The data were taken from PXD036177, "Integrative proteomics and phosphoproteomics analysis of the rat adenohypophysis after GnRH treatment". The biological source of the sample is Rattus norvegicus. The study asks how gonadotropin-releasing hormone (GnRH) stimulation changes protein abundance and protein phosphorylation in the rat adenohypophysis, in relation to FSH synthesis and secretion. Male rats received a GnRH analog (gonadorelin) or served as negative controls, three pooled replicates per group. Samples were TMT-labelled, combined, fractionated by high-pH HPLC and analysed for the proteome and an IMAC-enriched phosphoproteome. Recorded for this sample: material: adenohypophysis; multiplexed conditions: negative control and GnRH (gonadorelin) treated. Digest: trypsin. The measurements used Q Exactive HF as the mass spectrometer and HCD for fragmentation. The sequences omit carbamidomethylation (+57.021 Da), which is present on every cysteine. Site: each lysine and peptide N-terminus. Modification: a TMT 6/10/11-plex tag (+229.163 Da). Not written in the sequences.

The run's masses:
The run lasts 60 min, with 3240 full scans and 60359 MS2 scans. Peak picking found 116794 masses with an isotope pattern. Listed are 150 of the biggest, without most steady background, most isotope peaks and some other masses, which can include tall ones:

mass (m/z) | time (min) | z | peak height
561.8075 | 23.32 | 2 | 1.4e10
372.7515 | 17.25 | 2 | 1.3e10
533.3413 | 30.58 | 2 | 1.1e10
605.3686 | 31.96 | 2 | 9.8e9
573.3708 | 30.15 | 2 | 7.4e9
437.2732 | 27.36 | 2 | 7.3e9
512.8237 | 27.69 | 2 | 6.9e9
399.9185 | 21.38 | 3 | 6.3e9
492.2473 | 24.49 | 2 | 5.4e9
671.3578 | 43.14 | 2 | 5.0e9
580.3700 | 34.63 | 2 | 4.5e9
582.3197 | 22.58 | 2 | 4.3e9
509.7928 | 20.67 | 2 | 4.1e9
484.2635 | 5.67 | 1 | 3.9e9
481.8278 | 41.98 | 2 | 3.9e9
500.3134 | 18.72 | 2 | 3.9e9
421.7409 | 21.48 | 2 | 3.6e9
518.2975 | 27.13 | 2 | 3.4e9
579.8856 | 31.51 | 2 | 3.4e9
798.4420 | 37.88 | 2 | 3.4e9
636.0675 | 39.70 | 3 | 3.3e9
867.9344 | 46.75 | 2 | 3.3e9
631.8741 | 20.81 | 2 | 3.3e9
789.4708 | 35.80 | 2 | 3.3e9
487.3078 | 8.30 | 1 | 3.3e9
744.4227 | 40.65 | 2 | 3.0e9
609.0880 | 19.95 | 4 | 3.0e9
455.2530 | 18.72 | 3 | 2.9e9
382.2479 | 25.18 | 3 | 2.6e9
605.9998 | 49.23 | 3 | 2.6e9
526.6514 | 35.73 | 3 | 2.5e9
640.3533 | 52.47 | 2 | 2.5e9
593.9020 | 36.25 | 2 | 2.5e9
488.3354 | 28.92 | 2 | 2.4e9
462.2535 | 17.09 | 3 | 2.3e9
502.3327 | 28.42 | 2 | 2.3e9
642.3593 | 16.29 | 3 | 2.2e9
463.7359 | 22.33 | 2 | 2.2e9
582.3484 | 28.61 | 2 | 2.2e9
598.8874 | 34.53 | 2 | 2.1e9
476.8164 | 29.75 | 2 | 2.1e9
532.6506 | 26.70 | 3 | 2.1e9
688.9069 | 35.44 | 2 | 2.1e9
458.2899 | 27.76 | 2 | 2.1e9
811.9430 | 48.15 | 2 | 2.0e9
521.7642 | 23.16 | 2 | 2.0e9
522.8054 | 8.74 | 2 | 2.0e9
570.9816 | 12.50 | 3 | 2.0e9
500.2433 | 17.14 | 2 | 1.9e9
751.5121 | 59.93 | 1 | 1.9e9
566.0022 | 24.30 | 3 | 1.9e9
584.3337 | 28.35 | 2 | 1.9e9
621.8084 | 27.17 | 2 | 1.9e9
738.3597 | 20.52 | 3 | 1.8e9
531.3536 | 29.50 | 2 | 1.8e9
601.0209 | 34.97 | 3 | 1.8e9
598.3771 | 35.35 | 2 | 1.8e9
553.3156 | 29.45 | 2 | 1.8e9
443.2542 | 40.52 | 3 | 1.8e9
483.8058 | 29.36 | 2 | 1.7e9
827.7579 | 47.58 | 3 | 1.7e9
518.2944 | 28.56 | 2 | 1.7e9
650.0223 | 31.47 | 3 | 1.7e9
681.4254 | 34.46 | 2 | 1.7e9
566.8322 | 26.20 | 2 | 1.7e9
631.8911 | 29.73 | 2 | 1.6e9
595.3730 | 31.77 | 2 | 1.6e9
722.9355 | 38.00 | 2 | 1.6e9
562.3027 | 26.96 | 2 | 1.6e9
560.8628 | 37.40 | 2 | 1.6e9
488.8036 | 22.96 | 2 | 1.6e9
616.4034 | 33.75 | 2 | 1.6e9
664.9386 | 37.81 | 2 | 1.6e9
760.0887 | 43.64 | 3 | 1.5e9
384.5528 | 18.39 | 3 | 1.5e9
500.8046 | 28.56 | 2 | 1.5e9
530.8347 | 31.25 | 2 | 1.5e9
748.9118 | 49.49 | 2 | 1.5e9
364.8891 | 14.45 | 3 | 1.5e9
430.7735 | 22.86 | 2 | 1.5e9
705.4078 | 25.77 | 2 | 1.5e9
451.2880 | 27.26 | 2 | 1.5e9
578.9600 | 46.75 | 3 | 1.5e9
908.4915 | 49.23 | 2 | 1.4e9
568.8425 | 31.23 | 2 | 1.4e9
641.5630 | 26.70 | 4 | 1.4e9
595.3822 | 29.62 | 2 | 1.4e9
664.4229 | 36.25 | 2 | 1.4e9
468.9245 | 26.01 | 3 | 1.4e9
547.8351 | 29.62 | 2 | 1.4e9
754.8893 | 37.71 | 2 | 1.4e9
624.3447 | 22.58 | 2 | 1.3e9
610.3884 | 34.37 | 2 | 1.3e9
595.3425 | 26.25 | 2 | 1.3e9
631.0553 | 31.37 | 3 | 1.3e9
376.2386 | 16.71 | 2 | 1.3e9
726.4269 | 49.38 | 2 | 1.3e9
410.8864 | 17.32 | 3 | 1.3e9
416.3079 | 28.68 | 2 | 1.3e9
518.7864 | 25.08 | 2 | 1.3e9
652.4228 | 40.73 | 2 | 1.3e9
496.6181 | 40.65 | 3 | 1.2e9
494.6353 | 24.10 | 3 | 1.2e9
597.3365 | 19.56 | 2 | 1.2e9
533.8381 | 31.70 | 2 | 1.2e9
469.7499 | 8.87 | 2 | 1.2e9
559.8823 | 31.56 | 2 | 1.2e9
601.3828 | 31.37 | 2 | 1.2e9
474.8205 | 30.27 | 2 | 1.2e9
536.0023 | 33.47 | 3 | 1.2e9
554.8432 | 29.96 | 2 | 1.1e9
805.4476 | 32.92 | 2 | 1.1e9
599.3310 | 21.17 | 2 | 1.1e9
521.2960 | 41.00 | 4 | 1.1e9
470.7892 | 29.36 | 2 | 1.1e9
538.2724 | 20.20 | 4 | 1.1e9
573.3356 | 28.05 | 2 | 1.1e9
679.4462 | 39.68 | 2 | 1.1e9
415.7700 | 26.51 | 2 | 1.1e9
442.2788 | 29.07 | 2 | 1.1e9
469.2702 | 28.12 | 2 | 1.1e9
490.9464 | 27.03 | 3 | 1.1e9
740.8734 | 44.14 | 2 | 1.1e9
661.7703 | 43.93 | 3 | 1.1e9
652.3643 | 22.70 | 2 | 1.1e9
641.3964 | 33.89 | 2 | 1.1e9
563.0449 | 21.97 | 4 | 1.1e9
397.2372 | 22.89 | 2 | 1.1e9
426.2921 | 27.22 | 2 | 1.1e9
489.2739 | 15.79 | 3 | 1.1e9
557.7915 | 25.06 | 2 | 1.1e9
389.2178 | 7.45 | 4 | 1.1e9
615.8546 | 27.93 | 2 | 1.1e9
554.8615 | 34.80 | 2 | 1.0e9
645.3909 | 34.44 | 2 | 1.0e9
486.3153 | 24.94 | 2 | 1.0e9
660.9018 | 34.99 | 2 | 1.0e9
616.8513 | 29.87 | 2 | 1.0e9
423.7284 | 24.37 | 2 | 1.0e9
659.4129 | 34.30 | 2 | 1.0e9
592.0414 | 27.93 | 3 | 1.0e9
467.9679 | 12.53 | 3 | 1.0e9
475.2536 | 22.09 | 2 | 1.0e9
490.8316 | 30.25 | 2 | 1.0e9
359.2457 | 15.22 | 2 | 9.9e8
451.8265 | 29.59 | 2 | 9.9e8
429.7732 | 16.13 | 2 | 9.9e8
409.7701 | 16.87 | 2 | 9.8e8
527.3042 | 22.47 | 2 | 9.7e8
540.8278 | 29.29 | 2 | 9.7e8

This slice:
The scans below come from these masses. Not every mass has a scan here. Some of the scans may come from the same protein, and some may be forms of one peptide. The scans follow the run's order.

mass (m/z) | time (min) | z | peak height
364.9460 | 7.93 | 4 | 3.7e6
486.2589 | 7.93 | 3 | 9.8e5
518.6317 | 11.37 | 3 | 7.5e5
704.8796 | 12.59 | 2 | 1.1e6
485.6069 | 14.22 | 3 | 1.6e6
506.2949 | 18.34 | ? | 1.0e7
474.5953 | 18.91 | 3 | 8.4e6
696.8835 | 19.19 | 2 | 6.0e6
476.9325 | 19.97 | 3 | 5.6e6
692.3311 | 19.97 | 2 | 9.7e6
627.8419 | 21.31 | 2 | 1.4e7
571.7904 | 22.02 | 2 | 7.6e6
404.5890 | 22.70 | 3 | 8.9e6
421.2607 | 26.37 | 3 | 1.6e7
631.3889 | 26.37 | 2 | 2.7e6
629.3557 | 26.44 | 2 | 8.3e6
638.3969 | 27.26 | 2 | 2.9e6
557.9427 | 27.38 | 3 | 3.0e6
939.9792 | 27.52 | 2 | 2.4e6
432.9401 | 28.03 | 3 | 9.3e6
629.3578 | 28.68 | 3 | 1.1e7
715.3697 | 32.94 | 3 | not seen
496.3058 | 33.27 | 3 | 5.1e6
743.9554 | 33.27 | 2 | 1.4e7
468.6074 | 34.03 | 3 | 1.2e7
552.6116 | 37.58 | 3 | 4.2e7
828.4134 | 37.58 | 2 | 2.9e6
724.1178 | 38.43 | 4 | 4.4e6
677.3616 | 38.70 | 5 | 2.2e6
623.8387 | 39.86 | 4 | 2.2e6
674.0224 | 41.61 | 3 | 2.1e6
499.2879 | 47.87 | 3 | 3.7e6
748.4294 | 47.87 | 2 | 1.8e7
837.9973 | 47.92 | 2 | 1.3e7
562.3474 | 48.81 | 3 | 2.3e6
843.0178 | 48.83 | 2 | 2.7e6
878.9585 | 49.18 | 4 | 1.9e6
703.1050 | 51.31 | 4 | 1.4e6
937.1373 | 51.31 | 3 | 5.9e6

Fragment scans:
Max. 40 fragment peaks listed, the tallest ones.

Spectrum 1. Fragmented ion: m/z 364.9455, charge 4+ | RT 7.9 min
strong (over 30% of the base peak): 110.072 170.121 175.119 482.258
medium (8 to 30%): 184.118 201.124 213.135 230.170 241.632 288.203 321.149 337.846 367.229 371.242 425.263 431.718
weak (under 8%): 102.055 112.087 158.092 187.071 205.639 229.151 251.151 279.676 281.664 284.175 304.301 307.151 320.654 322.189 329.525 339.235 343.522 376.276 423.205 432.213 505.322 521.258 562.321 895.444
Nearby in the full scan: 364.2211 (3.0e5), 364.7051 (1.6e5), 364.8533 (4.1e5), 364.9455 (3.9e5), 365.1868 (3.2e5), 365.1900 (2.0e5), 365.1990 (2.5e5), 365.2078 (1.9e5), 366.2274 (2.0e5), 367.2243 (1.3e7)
Peak assignments:
mz,ion
175.119,y1 +R
288.203,y2 +L
425.263,y3 +H
213.135,y3(2+)
562.321,y4 +H
281.664,y4(2+)
431.718,y7(2+) +GEN
367.229,b1 +H
184.118,b1(2+)
482.258,b2 +D
241.632,b2(2+)
895.444,b6
158.092,y1-17
423.205,y7-17(2+)
339.235,a1
187.071,int(GE)
251.151,int(HL)
102.055,imm. E
110.072,imm. H
112.087,imm. R-17
230.170,intact tag
Sequences that fit:
  HDLGENHHLR: secure

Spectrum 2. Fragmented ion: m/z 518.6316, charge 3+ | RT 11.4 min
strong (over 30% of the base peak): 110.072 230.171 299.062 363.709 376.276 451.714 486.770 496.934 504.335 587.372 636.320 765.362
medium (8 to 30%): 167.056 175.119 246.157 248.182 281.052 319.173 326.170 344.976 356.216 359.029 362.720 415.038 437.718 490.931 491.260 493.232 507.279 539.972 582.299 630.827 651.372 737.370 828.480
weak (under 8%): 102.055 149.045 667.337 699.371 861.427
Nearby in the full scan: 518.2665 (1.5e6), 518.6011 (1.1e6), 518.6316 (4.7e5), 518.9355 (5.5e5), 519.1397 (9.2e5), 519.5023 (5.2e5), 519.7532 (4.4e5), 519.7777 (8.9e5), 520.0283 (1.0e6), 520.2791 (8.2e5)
Peak assignments:
mz,ion
376.276,y1 +K
828.480,y6
363.709,b4(2+)
230.171,intact tag
Sequences that fit:
  QRPDPNSGPK: uncertain

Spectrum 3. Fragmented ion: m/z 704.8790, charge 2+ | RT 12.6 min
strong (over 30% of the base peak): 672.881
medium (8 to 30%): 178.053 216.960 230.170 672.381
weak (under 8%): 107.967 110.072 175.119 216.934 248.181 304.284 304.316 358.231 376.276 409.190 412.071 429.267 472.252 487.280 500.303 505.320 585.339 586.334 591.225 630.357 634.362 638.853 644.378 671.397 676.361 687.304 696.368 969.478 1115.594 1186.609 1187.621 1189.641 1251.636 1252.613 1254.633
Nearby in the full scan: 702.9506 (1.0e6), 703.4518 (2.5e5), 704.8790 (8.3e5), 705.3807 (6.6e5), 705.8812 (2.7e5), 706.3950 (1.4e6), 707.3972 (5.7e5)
Peak assignments:
mz,ion
376.276,y1 +K
505.320,y2 +E
634.362,y3 +E
358.231,b2 +GA
429.267,b3 +A
500.303,b4 +A
672.881,prec-64(2+)
696.368,prec-17(2+)
230.170,intact tag
Sequences that fit:
  GAAAM(+15.99)QEEK: probable

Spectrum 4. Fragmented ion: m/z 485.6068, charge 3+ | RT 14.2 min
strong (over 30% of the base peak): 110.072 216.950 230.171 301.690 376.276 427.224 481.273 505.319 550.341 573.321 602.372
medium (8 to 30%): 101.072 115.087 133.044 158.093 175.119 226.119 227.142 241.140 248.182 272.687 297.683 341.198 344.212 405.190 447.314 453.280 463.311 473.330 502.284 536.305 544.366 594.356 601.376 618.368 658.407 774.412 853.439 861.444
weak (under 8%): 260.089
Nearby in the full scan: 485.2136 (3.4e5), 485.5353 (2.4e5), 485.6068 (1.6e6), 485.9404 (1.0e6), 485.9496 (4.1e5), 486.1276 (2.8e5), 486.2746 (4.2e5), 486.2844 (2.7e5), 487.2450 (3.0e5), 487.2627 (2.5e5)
Peak assignments:
mz,ion
376.276,y1 +K
505.319,y2 +E
602.372,y3 +P
301.690,y3(2+)
344.212,b1 +N
481.273,b2 +H
241.140,b2(2+)
594.356,b3 +L
297.683,b3(2+)
341.198,b4(2+) +S
853.439,b6 +GD
427.224,b6(2+)
453.280,a2
260.089,int(SGD)
110.072,imm. H
230.171,intact tag
Sequences that fit:
  NHLSGDPEK: secure

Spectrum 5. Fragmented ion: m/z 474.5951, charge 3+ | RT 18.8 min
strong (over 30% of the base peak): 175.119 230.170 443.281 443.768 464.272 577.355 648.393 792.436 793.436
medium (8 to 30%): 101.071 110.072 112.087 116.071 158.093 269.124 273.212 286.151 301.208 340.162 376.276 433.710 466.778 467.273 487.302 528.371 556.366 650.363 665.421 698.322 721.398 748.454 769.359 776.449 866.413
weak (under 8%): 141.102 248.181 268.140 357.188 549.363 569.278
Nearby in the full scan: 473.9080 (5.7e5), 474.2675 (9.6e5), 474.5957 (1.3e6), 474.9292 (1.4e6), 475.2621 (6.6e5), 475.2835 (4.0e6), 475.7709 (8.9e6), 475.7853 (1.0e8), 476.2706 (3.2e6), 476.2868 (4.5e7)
Peak assignments:
mz,ion
175.119,y1 +R
569.278,y4 +EQH
698.322,y5 +E
769.359,y6 +A
866.413,y7 +P
433.710,y7(2+)
443.281,b3 +GVG
556.366,b4 +I
158.093,y1-17
528.371,a4
101.071,imm. Q
110.072,imm. H
112.087,imm. R-17
230.170,intact tag
Sequences that fit:
  GVGIPAEEQHR: secure

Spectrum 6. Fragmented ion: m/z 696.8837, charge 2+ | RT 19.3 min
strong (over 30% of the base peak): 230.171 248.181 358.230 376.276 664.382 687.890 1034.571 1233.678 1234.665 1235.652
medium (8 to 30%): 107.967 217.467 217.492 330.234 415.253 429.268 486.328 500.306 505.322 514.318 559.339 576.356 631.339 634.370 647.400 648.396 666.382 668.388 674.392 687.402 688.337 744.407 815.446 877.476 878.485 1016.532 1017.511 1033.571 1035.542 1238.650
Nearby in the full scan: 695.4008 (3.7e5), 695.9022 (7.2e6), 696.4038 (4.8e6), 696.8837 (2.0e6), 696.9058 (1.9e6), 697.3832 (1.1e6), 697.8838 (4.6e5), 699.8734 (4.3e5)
Compared with scan 3, the neutral mass is about 15.99 Da lighter. The peaks in common include scan 3's b2, b3, b4, y1, y2 and y3.
Peak assignments:
mz,ion
376.276,y1 +K
505.322,y2 +E
634.370,y3 +E
1035.542,y7
358.230,b2 +GA
429.268,b3 +A
500.306,b4 +A
631.339,b5 +M
744.407,y4-18
330.234,a2
230.171,intact tag
Sequences that fit:
  GAAAMQEEK: secure
Likely interfering peptide: QGVTEAAEK, 2+, precursor 695.90. Ions: b2 415.253, b3 514.318, y3 576.356, y4 647.400, b6 815.446

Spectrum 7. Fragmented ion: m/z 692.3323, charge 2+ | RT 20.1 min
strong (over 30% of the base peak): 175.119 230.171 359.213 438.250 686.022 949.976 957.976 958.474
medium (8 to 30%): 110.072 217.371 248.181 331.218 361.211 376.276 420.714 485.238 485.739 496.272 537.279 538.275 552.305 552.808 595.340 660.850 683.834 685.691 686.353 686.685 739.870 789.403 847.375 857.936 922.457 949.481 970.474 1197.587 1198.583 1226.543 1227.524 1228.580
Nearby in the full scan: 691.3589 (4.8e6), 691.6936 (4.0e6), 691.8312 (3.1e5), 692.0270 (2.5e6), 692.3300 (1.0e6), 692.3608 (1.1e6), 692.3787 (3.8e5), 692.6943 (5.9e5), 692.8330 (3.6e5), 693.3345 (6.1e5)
Peak assignments:
mz,ion
175.119,y1 +R
537.279,y4 +FQS
361.211,b1 +M
847.375,b5
230.171,intact tag
Sequences that fit:
  MNQEDFQSR: uncertain

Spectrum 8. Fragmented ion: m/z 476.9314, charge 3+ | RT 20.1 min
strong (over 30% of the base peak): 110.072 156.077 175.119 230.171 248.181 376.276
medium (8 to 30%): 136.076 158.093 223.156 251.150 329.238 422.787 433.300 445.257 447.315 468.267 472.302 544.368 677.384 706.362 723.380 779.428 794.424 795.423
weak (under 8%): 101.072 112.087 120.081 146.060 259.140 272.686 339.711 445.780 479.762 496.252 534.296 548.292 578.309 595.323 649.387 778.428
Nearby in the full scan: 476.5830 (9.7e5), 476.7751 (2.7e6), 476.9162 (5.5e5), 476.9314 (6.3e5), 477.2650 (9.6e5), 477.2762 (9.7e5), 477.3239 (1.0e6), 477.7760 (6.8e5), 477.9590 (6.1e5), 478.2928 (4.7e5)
Peak assignments:
mz,ion
175.119,y1 +R
496.252,y4 +YGT
595.323,y5 +V
723.380,y6 +Q
472.302,b2 +LE
158.093,y1-17
259.140,y2-17
101.072,imm. Q
110.072,imm. H
112.087,imm. R-17
136.076,imm. Y
230.171,intact tag
Sequences that fit:
  LEPHQVYGTR: secure

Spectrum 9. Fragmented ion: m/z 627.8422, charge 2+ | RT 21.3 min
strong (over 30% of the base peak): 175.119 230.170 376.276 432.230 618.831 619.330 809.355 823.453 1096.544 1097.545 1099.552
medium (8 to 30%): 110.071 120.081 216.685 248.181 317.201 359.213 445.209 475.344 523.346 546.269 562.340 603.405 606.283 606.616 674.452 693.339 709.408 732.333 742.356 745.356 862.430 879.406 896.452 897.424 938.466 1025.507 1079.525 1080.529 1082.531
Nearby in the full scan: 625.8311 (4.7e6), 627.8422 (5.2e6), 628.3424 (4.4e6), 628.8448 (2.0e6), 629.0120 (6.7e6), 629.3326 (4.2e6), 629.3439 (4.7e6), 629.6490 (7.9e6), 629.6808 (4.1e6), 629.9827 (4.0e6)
Peak assignments:
mz,ion
376.276,y1 +K
562.340,y3 +GE
709.408,y4 +F
823.453,y5 +N
317.201,b1 +S
432.230,b2 +D
546.269,b3 +N
693.339,b4 +F
879.406,b6 +GE
618.831,prec-18(2+)
619.330,prec-17(2+)
120.081,imm. F
230.170,intact tag
Sequences that fit:
  SDNFGEK: secure

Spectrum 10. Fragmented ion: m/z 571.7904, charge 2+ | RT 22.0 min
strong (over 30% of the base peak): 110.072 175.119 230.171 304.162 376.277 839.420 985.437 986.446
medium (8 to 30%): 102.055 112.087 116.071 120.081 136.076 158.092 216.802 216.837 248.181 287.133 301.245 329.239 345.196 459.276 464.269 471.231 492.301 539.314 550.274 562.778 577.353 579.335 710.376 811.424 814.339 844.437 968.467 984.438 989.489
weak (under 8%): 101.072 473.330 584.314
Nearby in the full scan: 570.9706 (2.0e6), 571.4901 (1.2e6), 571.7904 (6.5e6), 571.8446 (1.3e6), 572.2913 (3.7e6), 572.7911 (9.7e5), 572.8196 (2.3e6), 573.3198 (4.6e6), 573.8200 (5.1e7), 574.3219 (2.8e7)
Peak assignments:
mz,ion
175.119,y1 +R
304.162,y2 +E
814.339,y6
329.239,b1 +V
492.301,b2 +Y
579.335,b3 +S
710.376,b4 +M
839.420,b5 +E
968.467,b6 +E
158.092,y1-17
287.133,y2-17
301.245,a1
811.424,a5
102.055,imm. E
112.087,imm. R-17
136.076,imm. Y
230.171,intact tag
Sequences that fit:
  VYSMEER: secure

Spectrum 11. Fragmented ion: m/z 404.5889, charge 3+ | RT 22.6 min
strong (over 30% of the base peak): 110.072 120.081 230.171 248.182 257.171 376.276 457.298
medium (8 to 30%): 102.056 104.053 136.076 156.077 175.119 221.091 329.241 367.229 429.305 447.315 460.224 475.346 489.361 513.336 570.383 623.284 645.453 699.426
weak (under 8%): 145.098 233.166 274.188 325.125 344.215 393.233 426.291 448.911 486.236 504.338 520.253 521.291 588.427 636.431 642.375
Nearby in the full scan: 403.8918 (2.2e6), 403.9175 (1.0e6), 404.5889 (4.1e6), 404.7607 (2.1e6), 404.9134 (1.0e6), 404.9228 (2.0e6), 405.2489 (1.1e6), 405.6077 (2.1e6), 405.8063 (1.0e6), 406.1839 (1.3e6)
Peak assignments:
mz,ion
376.276,y1 +K
513.336,y2 +H
257.171,y2(2+)
642.375,y3 +E
344.215,b2 +GG
457.298,b3 +L
570.383,b4 +L
699.426,b5 +E
429.305,a3
102.056,imm. E
110.072,imm. H
230.171,intact tag
Sequences that fit:
  GGLLEHK: secure

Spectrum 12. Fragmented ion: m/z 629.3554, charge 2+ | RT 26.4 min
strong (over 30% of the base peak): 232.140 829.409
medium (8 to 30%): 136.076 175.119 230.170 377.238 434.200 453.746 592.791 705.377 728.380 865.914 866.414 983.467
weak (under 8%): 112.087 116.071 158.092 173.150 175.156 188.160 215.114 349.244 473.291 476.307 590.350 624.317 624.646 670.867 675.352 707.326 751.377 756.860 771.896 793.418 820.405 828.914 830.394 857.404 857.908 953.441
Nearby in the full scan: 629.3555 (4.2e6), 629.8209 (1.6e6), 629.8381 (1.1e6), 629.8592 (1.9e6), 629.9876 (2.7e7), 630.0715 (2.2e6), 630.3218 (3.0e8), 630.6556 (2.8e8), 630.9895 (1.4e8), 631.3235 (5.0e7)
Peak assignments:
mz,ion
175.119,y1 +R
158.092,y1-17
112.087,imm. R-17
230.170,intact tag
Sequences that fit:
  SDGDLVVPAR: uncertain
  FVYSWIGR isolated at M+1: outside chance
The evidence is split between these peptides.
Likely interfering peptide: FVNDYDKDSDGR, 3+, precursor 630.32. Ions: y2 232.140, y4 434.200, b2 476.307, b3 590.350, b4 705.377, b6 983.467

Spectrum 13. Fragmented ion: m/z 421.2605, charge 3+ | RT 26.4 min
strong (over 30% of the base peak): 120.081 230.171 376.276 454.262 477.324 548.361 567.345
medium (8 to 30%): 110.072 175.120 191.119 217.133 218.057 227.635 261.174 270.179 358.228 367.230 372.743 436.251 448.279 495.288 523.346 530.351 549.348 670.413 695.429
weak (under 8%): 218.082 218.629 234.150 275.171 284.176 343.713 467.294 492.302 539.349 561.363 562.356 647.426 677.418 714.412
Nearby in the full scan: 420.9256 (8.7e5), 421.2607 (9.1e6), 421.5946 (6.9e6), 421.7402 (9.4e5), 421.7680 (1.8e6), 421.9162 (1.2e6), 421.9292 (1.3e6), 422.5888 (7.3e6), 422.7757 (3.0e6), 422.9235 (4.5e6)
Peak assignments:
mz,ion
376.276,y1 +K
477.324,y2 +T
548.361,y3 +A
695.429,y4 +F
448.279,y6(2+) +SL
367.230,b1 +H
454.262,b2 +S
227.635,b2(2+)
567.345,b3 +L
284.176,b3(2+)
714.412,b4 +F
530.351,y3-18
677.418,y4-18
436.251,b2-18
218.629,b2-18(2+)
275.171,b3-18(2+)
539.349,a3
110.072,imm. H
120.081,imm. F
230.171,intact tag
Sequences that fit:
  HSLFATK: secure

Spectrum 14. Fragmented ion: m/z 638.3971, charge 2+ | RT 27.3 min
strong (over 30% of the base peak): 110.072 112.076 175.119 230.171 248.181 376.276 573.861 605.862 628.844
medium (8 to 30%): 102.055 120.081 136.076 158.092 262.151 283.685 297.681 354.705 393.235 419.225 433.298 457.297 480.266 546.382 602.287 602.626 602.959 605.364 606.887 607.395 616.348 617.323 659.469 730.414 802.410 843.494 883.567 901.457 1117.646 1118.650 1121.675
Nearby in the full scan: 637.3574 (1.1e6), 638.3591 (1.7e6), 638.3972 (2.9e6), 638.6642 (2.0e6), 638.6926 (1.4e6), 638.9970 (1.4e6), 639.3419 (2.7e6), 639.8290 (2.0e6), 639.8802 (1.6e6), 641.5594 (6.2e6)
Peak assignments:
mz,ion
376.276,y1 +K
433.298,y2 +G
546.382,y3 +I
659.469,y4 +L
883.567,y6 +SH
393.235,b1 +Y
480.266,b2 +S
617.323,b3 +H
730.414,b4 +L
843.494,b5 +I
110.072,imm. H
136.076,imm. Y
230.171,intact tag
Sequences that fit:
  YSHLIGK: secure

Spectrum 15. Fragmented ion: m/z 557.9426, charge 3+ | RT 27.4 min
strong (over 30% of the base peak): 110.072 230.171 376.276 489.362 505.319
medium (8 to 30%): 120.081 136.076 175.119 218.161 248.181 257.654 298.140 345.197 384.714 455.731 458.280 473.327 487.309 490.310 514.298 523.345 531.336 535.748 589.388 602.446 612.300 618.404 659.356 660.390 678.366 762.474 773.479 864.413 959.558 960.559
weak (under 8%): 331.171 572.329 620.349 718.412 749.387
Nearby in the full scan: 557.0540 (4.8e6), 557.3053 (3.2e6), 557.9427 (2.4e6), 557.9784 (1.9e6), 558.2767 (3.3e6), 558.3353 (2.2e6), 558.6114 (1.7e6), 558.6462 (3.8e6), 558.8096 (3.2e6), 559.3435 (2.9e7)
Peak assignments:
mz,ion
376.276,y1 +K
505.319,y2 +E
620.349,y3 +D
749.387,y4 +E
864.413,y5 +D
514.298,b2 +FH
257.654,b2(2+)
331.171,b3(2+) +M(+15.99)
487.309,y2-18
110.072,imm. H
120.081,imm. F
230.171,intact tag
Sequences that fit:
  FHM(+15.99)FDEDEK: secure

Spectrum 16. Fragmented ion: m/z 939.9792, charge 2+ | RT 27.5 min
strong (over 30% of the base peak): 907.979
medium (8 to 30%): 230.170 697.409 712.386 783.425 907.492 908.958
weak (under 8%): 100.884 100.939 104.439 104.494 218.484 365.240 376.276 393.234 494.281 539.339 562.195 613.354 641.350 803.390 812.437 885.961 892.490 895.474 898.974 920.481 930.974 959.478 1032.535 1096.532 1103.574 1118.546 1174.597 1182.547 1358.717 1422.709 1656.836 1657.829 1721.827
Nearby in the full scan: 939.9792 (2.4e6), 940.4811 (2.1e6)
Peak assignments:
mz,ion
376.276,y1 +K
539.339,y2 +Y
697.409,y4 +GT
812.437,y5 +D
959.478,y6 +M(+15.99)
1096.532,y7 +H
393.234,b1 +Y
494.281,b2 +T
641.350,b3 +F
712.386,b4 +A
783.425,b5 +A
920.481,b6 +H
1182.547,b8 +M(+15.99)D
895.474,y6-64
1032.535,y7-64
1103.574,y8-64
1118.546,b8-64
365.240,a1
613.354,a3
892.490,a6
907.979,prec-64(2+)
930.974,prec-18(2+)
230.170,intact tag
Sequences that fit:
  YTFAAHM(+15.99)DGTYK: secure

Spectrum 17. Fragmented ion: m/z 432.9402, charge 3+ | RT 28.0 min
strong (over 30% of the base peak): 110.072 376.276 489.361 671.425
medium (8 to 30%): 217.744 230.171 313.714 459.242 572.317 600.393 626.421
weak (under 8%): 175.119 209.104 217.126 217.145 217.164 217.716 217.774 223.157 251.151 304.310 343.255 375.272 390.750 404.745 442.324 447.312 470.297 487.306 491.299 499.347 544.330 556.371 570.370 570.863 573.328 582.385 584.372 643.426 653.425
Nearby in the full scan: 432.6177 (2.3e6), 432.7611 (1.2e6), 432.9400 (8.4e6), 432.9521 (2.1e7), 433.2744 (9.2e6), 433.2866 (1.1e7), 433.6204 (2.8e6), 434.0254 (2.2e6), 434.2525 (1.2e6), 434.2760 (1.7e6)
Peak assignments:
mz,ion
376.276,y1 +K
489.361,y2 +L
626.421,y3 +H
313.714,y3(2+)
459.242,b2 +DN
544.330,a3
223.157,int(HL-28)
251.151,int(HL)
110.072,imm. H
230.171,intact tag
Sequences that fit:
  DNIVHLK: probable

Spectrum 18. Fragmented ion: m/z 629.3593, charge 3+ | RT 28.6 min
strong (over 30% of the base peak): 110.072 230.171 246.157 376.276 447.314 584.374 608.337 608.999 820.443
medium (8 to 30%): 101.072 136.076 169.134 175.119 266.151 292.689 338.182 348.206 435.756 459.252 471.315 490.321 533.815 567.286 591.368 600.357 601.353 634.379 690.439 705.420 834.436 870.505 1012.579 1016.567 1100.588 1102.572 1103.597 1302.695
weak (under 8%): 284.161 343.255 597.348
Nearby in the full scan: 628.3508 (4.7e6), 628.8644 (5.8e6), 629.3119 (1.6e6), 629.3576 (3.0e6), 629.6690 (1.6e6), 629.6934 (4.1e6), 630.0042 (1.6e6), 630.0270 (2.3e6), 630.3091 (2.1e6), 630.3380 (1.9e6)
Peak assignments:
mz,ion
376.276,y1 +K
447.314,y2 +A
584.374,y3 +H
292.689,y3(2+)
870.505,y6 +SAQ
435.756,y6(2+)
533.815,y8(2+) +PV
343.255,b1 +L
471.315,b2 +Q
634.379,b3 +Y
705.420,b4 +A
820.443,b5 +D
1016.567,b7 +PV
1103.597,b8 +S
1302.695,b10 +AQ
348.206,y4-17(2+)
266.151,int(PVS-18)
284.161,int(PVS)
101.072,imm. Q
110.072,imm. H
136.076,imm. Y
230.171,intact tag
Sequences that fit:
  LQYADPVSAQHAK: secure

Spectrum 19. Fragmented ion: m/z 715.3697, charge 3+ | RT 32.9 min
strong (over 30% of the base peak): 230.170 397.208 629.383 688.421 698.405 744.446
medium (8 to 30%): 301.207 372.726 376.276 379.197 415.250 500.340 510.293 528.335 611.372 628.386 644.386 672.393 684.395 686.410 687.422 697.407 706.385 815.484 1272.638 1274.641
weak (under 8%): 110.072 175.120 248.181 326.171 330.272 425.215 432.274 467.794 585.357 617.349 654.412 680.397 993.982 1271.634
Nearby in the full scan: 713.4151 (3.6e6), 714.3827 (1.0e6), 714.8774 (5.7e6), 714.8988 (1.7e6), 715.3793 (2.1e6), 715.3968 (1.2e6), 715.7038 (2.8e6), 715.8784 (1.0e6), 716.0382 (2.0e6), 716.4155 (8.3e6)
Peak assignments:
mz,ion
175.120,y1 +R
425.215,y3 +SY
432.274,b3(2+) +KEF
467.794,b4(2+) +A
617.349,b7(2+) +PSD
230.170,intact tag
Sequences that fit:
  KEFAPSDEELDSYR: probable

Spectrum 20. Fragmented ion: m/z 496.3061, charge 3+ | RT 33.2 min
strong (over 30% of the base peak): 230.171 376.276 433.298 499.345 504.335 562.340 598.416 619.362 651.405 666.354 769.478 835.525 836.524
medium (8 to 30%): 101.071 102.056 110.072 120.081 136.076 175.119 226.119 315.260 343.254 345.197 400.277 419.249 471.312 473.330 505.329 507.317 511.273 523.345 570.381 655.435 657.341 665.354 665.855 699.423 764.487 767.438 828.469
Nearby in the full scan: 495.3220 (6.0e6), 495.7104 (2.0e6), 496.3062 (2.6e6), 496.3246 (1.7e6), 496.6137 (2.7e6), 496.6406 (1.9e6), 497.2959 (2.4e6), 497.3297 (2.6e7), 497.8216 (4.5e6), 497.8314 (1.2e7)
Peak assignments:
mz,ion
376.276,y1 +K
433.298,y2 +G
504.335,y3 +A
619.362,y4 +D
400.277,b2 +VA
499.345,b3 +V
598.416,b4 +V
655.435,b5 +G
769.478,b6 +N
230.171,intact tag
Sequences that fit:
  VAVVGNVDAGK: secure

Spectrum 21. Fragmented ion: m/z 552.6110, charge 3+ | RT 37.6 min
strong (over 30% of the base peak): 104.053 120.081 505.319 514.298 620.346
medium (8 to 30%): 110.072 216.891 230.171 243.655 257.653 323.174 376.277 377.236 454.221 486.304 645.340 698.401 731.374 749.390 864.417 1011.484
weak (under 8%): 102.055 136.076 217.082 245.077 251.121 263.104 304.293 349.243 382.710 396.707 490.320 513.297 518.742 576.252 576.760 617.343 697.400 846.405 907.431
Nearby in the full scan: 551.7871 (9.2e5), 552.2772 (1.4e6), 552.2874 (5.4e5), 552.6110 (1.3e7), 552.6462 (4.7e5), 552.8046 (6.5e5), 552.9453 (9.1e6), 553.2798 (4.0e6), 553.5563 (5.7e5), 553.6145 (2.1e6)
Relative to scan 15, this peptide measures about 15.99 Da lighter. Shared peaks include scan 15's b2, b2(2+), y1, y2, y3, y4 and y5. Shifted by that mass, divided by the ion's charge: scan 15's b3(2+) to 323.174.
Peak assignments:
mz,ion
376.277,y1 +K
505.319,y2 +E
620.346,y3 +D
749.390,y4 +E
864.417,y5 +D
1011.484,y6 +F
377.236,b1 +F
514.298,b2 +H
257.653,b2(2+)
645.340,b3 +M
323.174,b3(2+)
396.707,b4(2+) +F
907.431,b5 +D
454.221,b5(2+)
518.742,b6(2+) +E
576.252,b7(2+) +D
731.374,y4-18
846.405,y5-18
349.243,a1
486.304,a2
617.343,a3
217.082,int(DE-28)
245.077,int(DE)
263.104,int(FD)
102.055,imm. E
104.053,imm. M
110.072,imm. H
120.081,imm. F
230.171,intact tag
Sequences that fit:
  FHMFDEDEK: secure

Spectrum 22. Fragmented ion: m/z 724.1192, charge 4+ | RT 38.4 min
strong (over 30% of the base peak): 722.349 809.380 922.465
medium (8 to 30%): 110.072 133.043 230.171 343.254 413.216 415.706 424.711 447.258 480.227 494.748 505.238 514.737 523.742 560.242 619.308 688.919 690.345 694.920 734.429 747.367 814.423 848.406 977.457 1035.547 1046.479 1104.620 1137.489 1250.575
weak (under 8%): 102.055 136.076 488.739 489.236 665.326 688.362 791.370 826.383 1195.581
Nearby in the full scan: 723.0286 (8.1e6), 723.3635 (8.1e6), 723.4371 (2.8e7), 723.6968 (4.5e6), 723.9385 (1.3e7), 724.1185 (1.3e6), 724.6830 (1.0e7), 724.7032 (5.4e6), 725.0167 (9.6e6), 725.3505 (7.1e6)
Peak assignments:
mz,ion
505.238,y5
690.345,y16(3+)
343.254,b1 +I
688.362,b4 +CAN
413.216,b5(2+) +H
494.748,b6(2+) +Y
102.055,imm. E
110.072,imm. H
133.043,imm. C(cam)
136.076,imm. Y
230.171,intact tag
Sequences that fit:
  ICANHYITPMM(+15.99)ELKPN(+0.98)AGSDR: outside chance
  ICANHYITPM(+15.99)MELKPN(+0.98)AGSDR: outside chance
  ICANHYITPM(+15.99)MELKPNAGSDR isolated at M+1: outside chance

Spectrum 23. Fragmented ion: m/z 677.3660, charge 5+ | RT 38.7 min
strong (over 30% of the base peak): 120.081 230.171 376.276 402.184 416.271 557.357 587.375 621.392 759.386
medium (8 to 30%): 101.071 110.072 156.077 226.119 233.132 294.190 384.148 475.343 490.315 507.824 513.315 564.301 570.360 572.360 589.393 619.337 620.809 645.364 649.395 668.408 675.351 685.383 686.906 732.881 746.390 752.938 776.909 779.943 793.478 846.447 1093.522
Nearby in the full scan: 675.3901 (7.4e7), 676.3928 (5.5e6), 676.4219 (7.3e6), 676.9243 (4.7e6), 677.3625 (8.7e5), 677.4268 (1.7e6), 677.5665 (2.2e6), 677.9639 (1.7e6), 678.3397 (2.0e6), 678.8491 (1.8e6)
Peak assignments:
mz,ion
376.276,y1 +K
570.360,y3 +GH
685.383,y4 +N(+0.98)
776.909,y12(2+)
507.824,b5(2+)
557.357,b6(2+) +V
621.392,b7(2+) +Q
686.906,b8(2+) +M
779.943,b10(2+) +AD
732.881,y11-17(2+)
846.447,prec(4+)
101.071,imm. Q
110.072,imm. H
230.171,intact tag
Sequences that fit:
  KENALVQMADGSQAQLAM(+15.99)SHLN(+0.98)GHK: probable

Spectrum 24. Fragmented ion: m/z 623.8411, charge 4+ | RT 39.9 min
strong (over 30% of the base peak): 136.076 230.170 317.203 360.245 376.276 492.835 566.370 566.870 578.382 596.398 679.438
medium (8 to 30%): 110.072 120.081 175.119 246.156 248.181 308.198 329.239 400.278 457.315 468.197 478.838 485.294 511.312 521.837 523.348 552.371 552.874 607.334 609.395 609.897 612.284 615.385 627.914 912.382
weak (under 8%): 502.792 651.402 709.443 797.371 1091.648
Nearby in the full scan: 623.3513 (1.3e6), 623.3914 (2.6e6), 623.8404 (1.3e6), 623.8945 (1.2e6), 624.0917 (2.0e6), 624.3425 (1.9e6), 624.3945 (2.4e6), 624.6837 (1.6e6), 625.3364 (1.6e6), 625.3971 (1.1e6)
Peak assignments:
mz,ion
175.119,y1 +R
246.156,y2 +A
612.284,y5 +HND
797.371,y7 +GQ
912.382,y8 +D
521.837,b6(2+)
578.382,b7(2+) +I
627.914,b8(2+) +V
709.443,b9(2+) +Y
317.203,a1
110.072,imm. H
136.076,imm. Y
230.170,intact tag
Sequences that fit:
  DKLVGAIVYYDGQHNDAR: secure

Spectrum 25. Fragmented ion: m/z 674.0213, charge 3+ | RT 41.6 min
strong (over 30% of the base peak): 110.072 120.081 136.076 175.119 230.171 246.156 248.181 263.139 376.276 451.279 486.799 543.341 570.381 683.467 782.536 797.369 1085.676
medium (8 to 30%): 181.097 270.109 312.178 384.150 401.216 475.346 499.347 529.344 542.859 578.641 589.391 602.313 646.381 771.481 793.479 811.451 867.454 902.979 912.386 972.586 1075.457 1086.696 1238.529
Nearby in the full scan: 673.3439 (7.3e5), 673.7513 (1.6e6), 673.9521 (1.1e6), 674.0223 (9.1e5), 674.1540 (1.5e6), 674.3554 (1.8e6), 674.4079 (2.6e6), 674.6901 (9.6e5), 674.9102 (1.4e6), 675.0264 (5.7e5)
Compared with scan 24, this peptide measures about 472.29 Da lighter. Recurring here: scan 24's y1, y2, y7 and y8.
Peak assignments:
mz,ion
175.119,y1 +R
246.156,y2 +A
181.097,y3(2+) +D
797.369,y7
912.386,y8 +D
1075.457,y9 +Y
1238.529,y10 +Y
499.347,b3 +LVG
570.381,b4 +A
683.467,b5 +I
782.536,b6 +V
110.072,imm. H
136.076,imm. Y
230.171,intact tag
Sequences that fit:
  LVGAIVYYDGQHNDAR: secure

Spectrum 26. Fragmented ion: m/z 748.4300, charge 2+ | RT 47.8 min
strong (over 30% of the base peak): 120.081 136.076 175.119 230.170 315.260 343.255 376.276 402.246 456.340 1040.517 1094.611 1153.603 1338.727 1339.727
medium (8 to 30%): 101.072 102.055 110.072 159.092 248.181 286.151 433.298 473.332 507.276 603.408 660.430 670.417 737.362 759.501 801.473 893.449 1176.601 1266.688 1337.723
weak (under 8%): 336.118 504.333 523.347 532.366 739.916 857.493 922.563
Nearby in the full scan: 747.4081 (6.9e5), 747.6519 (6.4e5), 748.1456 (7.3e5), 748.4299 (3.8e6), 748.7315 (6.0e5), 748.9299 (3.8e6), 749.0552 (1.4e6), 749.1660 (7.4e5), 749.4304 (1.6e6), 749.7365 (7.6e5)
Peak assignments:
mz,ion
175.119,y1 +R
402.246,y3 +VQ
737.362,y6 +YGD
893.449,y8 +GV
1040.517,y9 +F
1153.603,y10 +L
343.255,b1 +I
456.340,b2 +L
603.408,b3 +F
660.430,b4 +G
759.501,b5 +V
922.563,b6 +Y
1094.611,b8 +GD
286.151,y2-17
315.260,a1
739.916,prec-17(2+)
336.118,int(YGD)
101.072,imm. Q
120.081,imm. F
136.076,imm. Y
230.170,intact tag
Sequences that fit:
  ILFGVYGDVQR: secure

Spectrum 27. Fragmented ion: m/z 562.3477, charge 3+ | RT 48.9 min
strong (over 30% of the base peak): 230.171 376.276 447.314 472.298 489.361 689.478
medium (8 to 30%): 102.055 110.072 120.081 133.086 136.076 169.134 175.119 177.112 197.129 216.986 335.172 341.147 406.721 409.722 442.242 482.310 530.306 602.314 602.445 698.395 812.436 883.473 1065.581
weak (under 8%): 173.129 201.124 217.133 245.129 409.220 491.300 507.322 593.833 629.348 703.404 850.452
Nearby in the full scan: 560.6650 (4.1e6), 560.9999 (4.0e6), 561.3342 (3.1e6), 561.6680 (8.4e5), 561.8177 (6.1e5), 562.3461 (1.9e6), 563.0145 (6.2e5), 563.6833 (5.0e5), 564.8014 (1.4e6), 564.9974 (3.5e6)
Peak assignments:
mz,ion
376.276,y1 +K
489.361,y2 +L
602.445,y3 +I
689.478,y4 +S
472.298,b2 +EL
698.395,b4 +PE
812.436,b5 +N
883.473,b6 +A
1065.581,b8-18
173.129,int(LS-28)
201.124,int(LS)
341.147,int(PEN)
102.055,imm. E
230.171,intact tag
Sequences that fit:
  ELPENALSILK: secure

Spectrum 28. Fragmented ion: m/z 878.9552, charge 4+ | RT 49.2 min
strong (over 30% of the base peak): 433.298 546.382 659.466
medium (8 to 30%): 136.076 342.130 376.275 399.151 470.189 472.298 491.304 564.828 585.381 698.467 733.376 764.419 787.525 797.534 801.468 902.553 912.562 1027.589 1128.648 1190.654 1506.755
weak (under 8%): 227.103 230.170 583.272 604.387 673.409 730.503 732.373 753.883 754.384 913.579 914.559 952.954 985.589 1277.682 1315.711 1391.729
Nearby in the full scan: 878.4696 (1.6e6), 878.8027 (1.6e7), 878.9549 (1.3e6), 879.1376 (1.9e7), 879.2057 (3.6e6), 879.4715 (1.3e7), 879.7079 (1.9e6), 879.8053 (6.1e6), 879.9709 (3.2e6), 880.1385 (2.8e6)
Peak assignments:
mz,ion
376.275,y1 +K
491.304,y2 +D
604.387,y3 +I
764.419,y4 +C
1277.682,y9
733.376,y11(2+) +ST
673.409,b4
801.468,b5 +Q
914.559,b6 +L
985.589,b7 +A
1315.711,b10 +NTD
136.076,imm. Y
230.170,intact tag
Sequences that fit:
  TQTLQLANTDPLYPDFSTTANNICIDK: probable
Likely interfering peptide: EIILVDDYSNDPEDGALLGK, 3+, precursor 878.81. Ions: y2 433.298, b2 472.298, y3 546.382, b3 585.381, y4 659.466, b4 698.467, y5 730.503, y6 787.525, b5 797.534, y7 902.553, b6 912.562, b7 1027.589, y9 1128.648, b8 1190.654, b10 1391.729, b11 1506.755

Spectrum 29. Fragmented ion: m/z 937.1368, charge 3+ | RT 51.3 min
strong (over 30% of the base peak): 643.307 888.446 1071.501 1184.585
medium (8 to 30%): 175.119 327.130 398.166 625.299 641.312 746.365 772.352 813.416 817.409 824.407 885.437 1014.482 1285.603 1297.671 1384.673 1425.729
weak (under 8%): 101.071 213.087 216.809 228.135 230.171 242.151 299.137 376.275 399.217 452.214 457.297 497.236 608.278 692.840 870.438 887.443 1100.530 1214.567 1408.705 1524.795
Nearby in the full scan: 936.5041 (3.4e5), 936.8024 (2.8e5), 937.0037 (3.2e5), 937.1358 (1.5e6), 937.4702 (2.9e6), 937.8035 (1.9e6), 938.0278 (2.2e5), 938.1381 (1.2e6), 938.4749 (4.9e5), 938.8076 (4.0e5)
Peak assignments:
mz,ion
175.119,y1 +R
641.312,y5
772.352,y6 +M
885.437,y7 +L
1014.482,y8 +E
1071.501,y9 +G
1184.585,y10 +L
1297.671,y11 +L
1425.729,y12 +Q
1524.795,y13 +V
457.297,b2 +QV
746.365,b4 +CE
817.409,b5 +A
888.446,b6 +A
1100.530,b8 +PD
1214.567,b9 +N
1285.603,b10 +A
1384.673,b11 +V
1408.705,y12-17
870.438,b6-18
213.087,int(PD)
228.135,int(VQ)
242.151,int(QL)
327.130,int(PDN)
398.166,int(APDN)
497.236,int(PDNAV)
625.299,int(PDNAVQ)
101.071,imm. Q
230.171,intact tag
Sequences that fit:
  QVCEAAPDNAVQLLGELMNQSHR: secure

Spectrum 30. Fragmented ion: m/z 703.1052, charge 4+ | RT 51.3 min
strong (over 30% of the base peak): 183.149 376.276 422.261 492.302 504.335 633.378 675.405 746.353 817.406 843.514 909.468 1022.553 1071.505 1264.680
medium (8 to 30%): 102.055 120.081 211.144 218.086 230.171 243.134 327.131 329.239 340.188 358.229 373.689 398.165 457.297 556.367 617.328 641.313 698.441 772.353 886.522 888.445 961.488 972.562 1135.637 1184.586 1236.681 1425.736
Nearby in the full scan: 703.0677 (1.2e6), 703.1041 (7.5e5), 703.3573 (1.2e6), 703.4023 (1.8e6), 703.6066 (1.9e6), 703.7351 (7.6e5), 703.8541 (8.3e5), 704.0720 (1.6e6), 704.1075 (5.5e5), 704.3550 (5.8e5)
Same neutral mass as scan 29, at another charge and at about the same time. Recurring here: that scan's b2, b5, b6, y5, y6, y9, y10 and y12.
Peak assignments:
mz,ion
641.313,y5
772.353,y6 +M
1071.505,y9 +GEL
1184.586,y10 +L
1425.736,y12 +QL
961.488,y17(2+)
358.229,b1 +Q
457.297,b2 +V
617.328,b3 +C
817.406,b5 +EA
888.445,b6 +A
102.055,imm. E
230.171,intact tag
Sequences that fit:
  QVCEAAPDNAVQLLGELMNQSHR: probable

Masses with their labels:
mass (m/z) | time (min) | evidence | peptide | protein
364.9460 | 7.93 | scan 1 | HDLGENHHLR | Ptbp1 (or a close relative)
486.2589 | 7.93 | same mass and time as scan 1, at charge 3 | HDLGENHHLR | Ptbp1 (or a close relative)
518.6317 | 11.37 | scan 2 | QRPDPNSGPK (uncertain) | Slc38a10, if the peptide is right
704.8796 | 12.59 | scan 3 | GAAAM(+15.99)QEEK | Slc38a10
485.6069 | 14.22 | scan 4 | NHLSGDPEK | Arhgap32
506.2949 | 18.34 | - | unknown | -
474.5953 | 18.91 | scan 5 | GVGIPAEEQHR | Slc38a10
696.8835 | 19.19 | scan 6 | GAAAMQEEK | Slc38a10
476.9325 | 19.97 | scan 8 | LEPHQVYGTR | Arhgap32
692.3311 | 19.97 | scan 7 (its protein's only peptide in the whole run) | MNQEDFQSR (only a guess) | Elmo1, if the peptide is right (rests on one peptide)
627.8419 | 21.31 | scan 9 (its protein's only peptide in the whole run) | SDNFGEK | Calb2 (rests on one peptide)
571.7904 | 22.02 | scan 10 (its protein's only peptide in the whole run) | VYSMEER | Mfn1 (rests on one peptide)
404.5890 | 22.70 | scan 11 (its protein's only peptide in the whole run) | GGLLEHK | Man1a1 (rests on one peptide)
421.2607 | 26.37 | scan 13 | HSLFATK | Galk2
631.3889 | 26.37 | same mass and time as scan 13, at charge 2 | HSLFATK | Galk2
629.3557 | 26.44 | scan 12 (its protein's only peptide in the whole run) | SDGDLVVPAR (uncertain) | Mmaa, if the peptide is right (rests on one peptide)
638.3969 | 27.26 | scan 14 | YSHLIGK | Spag7
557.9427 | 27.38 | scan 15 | FHM(+15.99)FDEDEK | Gpd2
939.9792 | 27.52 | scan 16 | YTFAAHM(+15.99)DGTYK | Tmed2
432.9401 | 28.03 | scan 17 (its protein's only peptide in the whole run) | DNIVHLK | Ugt2b34 (rests on one peptide)
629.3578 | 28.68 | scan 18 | LQYADPVSAQHAK | Ptbp1
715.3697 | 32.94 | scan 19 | KEFAPSDEELDSYR | Spag7
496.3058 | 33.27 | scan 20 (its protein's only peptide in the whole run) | VAVVGNVDAGK | Gtpbp1 (rests on one peptide)
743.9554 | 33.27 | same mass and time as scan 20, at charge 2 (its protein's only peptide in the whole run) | VAVVGNVDAGK | Gtpbp1 (rests on one peptide)
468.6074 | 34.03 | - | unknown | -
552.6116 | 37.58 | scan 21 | FHMFDEDEK | Gpd2
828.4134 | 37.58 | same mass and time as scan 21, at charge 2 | FHMFDEDEK | Gpd2
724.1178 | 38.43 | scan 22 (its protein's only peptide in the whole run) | ICANHYITPMM(+15.99)ELKPN(+0.98)AGSDR (only a guess) | Ranbp1, if the peptide is right (rests on one peptide)
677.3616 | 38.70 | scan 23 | KENALVQMADGSQAQLAM(+15.99)SHLN(+0.98)GHK | Ptbp1
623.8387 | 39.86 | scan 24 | DKLVGAIVYYDGQHNDAR | Gpd2
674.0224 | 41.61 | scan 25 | LVGAIVYYDGQHNDAR | Gpd2
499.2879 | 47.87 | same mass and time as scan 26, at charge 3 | ILFGVYGDVQR | Ptbp1
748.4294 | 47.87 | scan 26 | ILFGVYGDVQR | Ptbp1
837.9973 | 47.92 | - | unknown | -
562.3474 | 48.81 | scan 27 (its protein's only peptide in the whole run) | ELPENALSILK | Tbck (rests on one peptide)
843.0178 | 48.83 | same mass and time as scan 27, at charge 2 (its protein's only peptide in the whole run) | ELPENALSILK | Tbck (rests on one peptide)
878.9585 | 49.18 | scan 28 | TQTLQLANTDPLYPDFSTTANNICIDK | Galk2
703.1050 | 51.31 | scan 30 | QVCEAAPDNAVQLLGELMNQSHR | Galk2
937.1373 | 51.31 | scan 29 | QVCEAAPDNAVQLLGELMNQSHR | Galk2

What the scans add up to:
- Scans 1, 18, 23 and 26: 4 peptides of Polypyrimidine tract-binding protein 1 (Ptbp1, Q00438). These scans cover residues 225-237, 381-391, 399-423 and 539-548 of its 556 residues. 1 of the peptides could also come from a close relative.
- Scans 3, 5 and 6: 2 peptides of Solute carrier family 38 member 10 (Slc38a10, E9PT23). These scans cover residues 972-982 and 985-993 of its 1099 residues. Scan 2 may belong here too.
- Scans 4 and 8: 2 peptides of Rho GTPase activating protein 32 (Arhgap32, A0ABK0LN08). These scans cover residues 1180-1188 and 1540-1549 of its 2112 residues.
- Scans 13, 28, 29 and 30: 3 peptides of N-acetylgalactosamine kinase (Galk2, Q5XIG6). These scans cover residues 76-102, 347-369 and 441-447 of its 458 residues.
- Scans 14 and 19: 2 peptides of Sperm-associated antigen 7 (Spag7, A6HG90). These scans cover residues 109-122 and 167-173 of its 227 residues.
- Scans 15, 21, 24 and 25: 3 peptides of Glycerol-3-phosphate dehydrogenase, mitochondrial (Gpd2, P35571). These scans cover residues 210-227 and 632-640 of its 727 residues.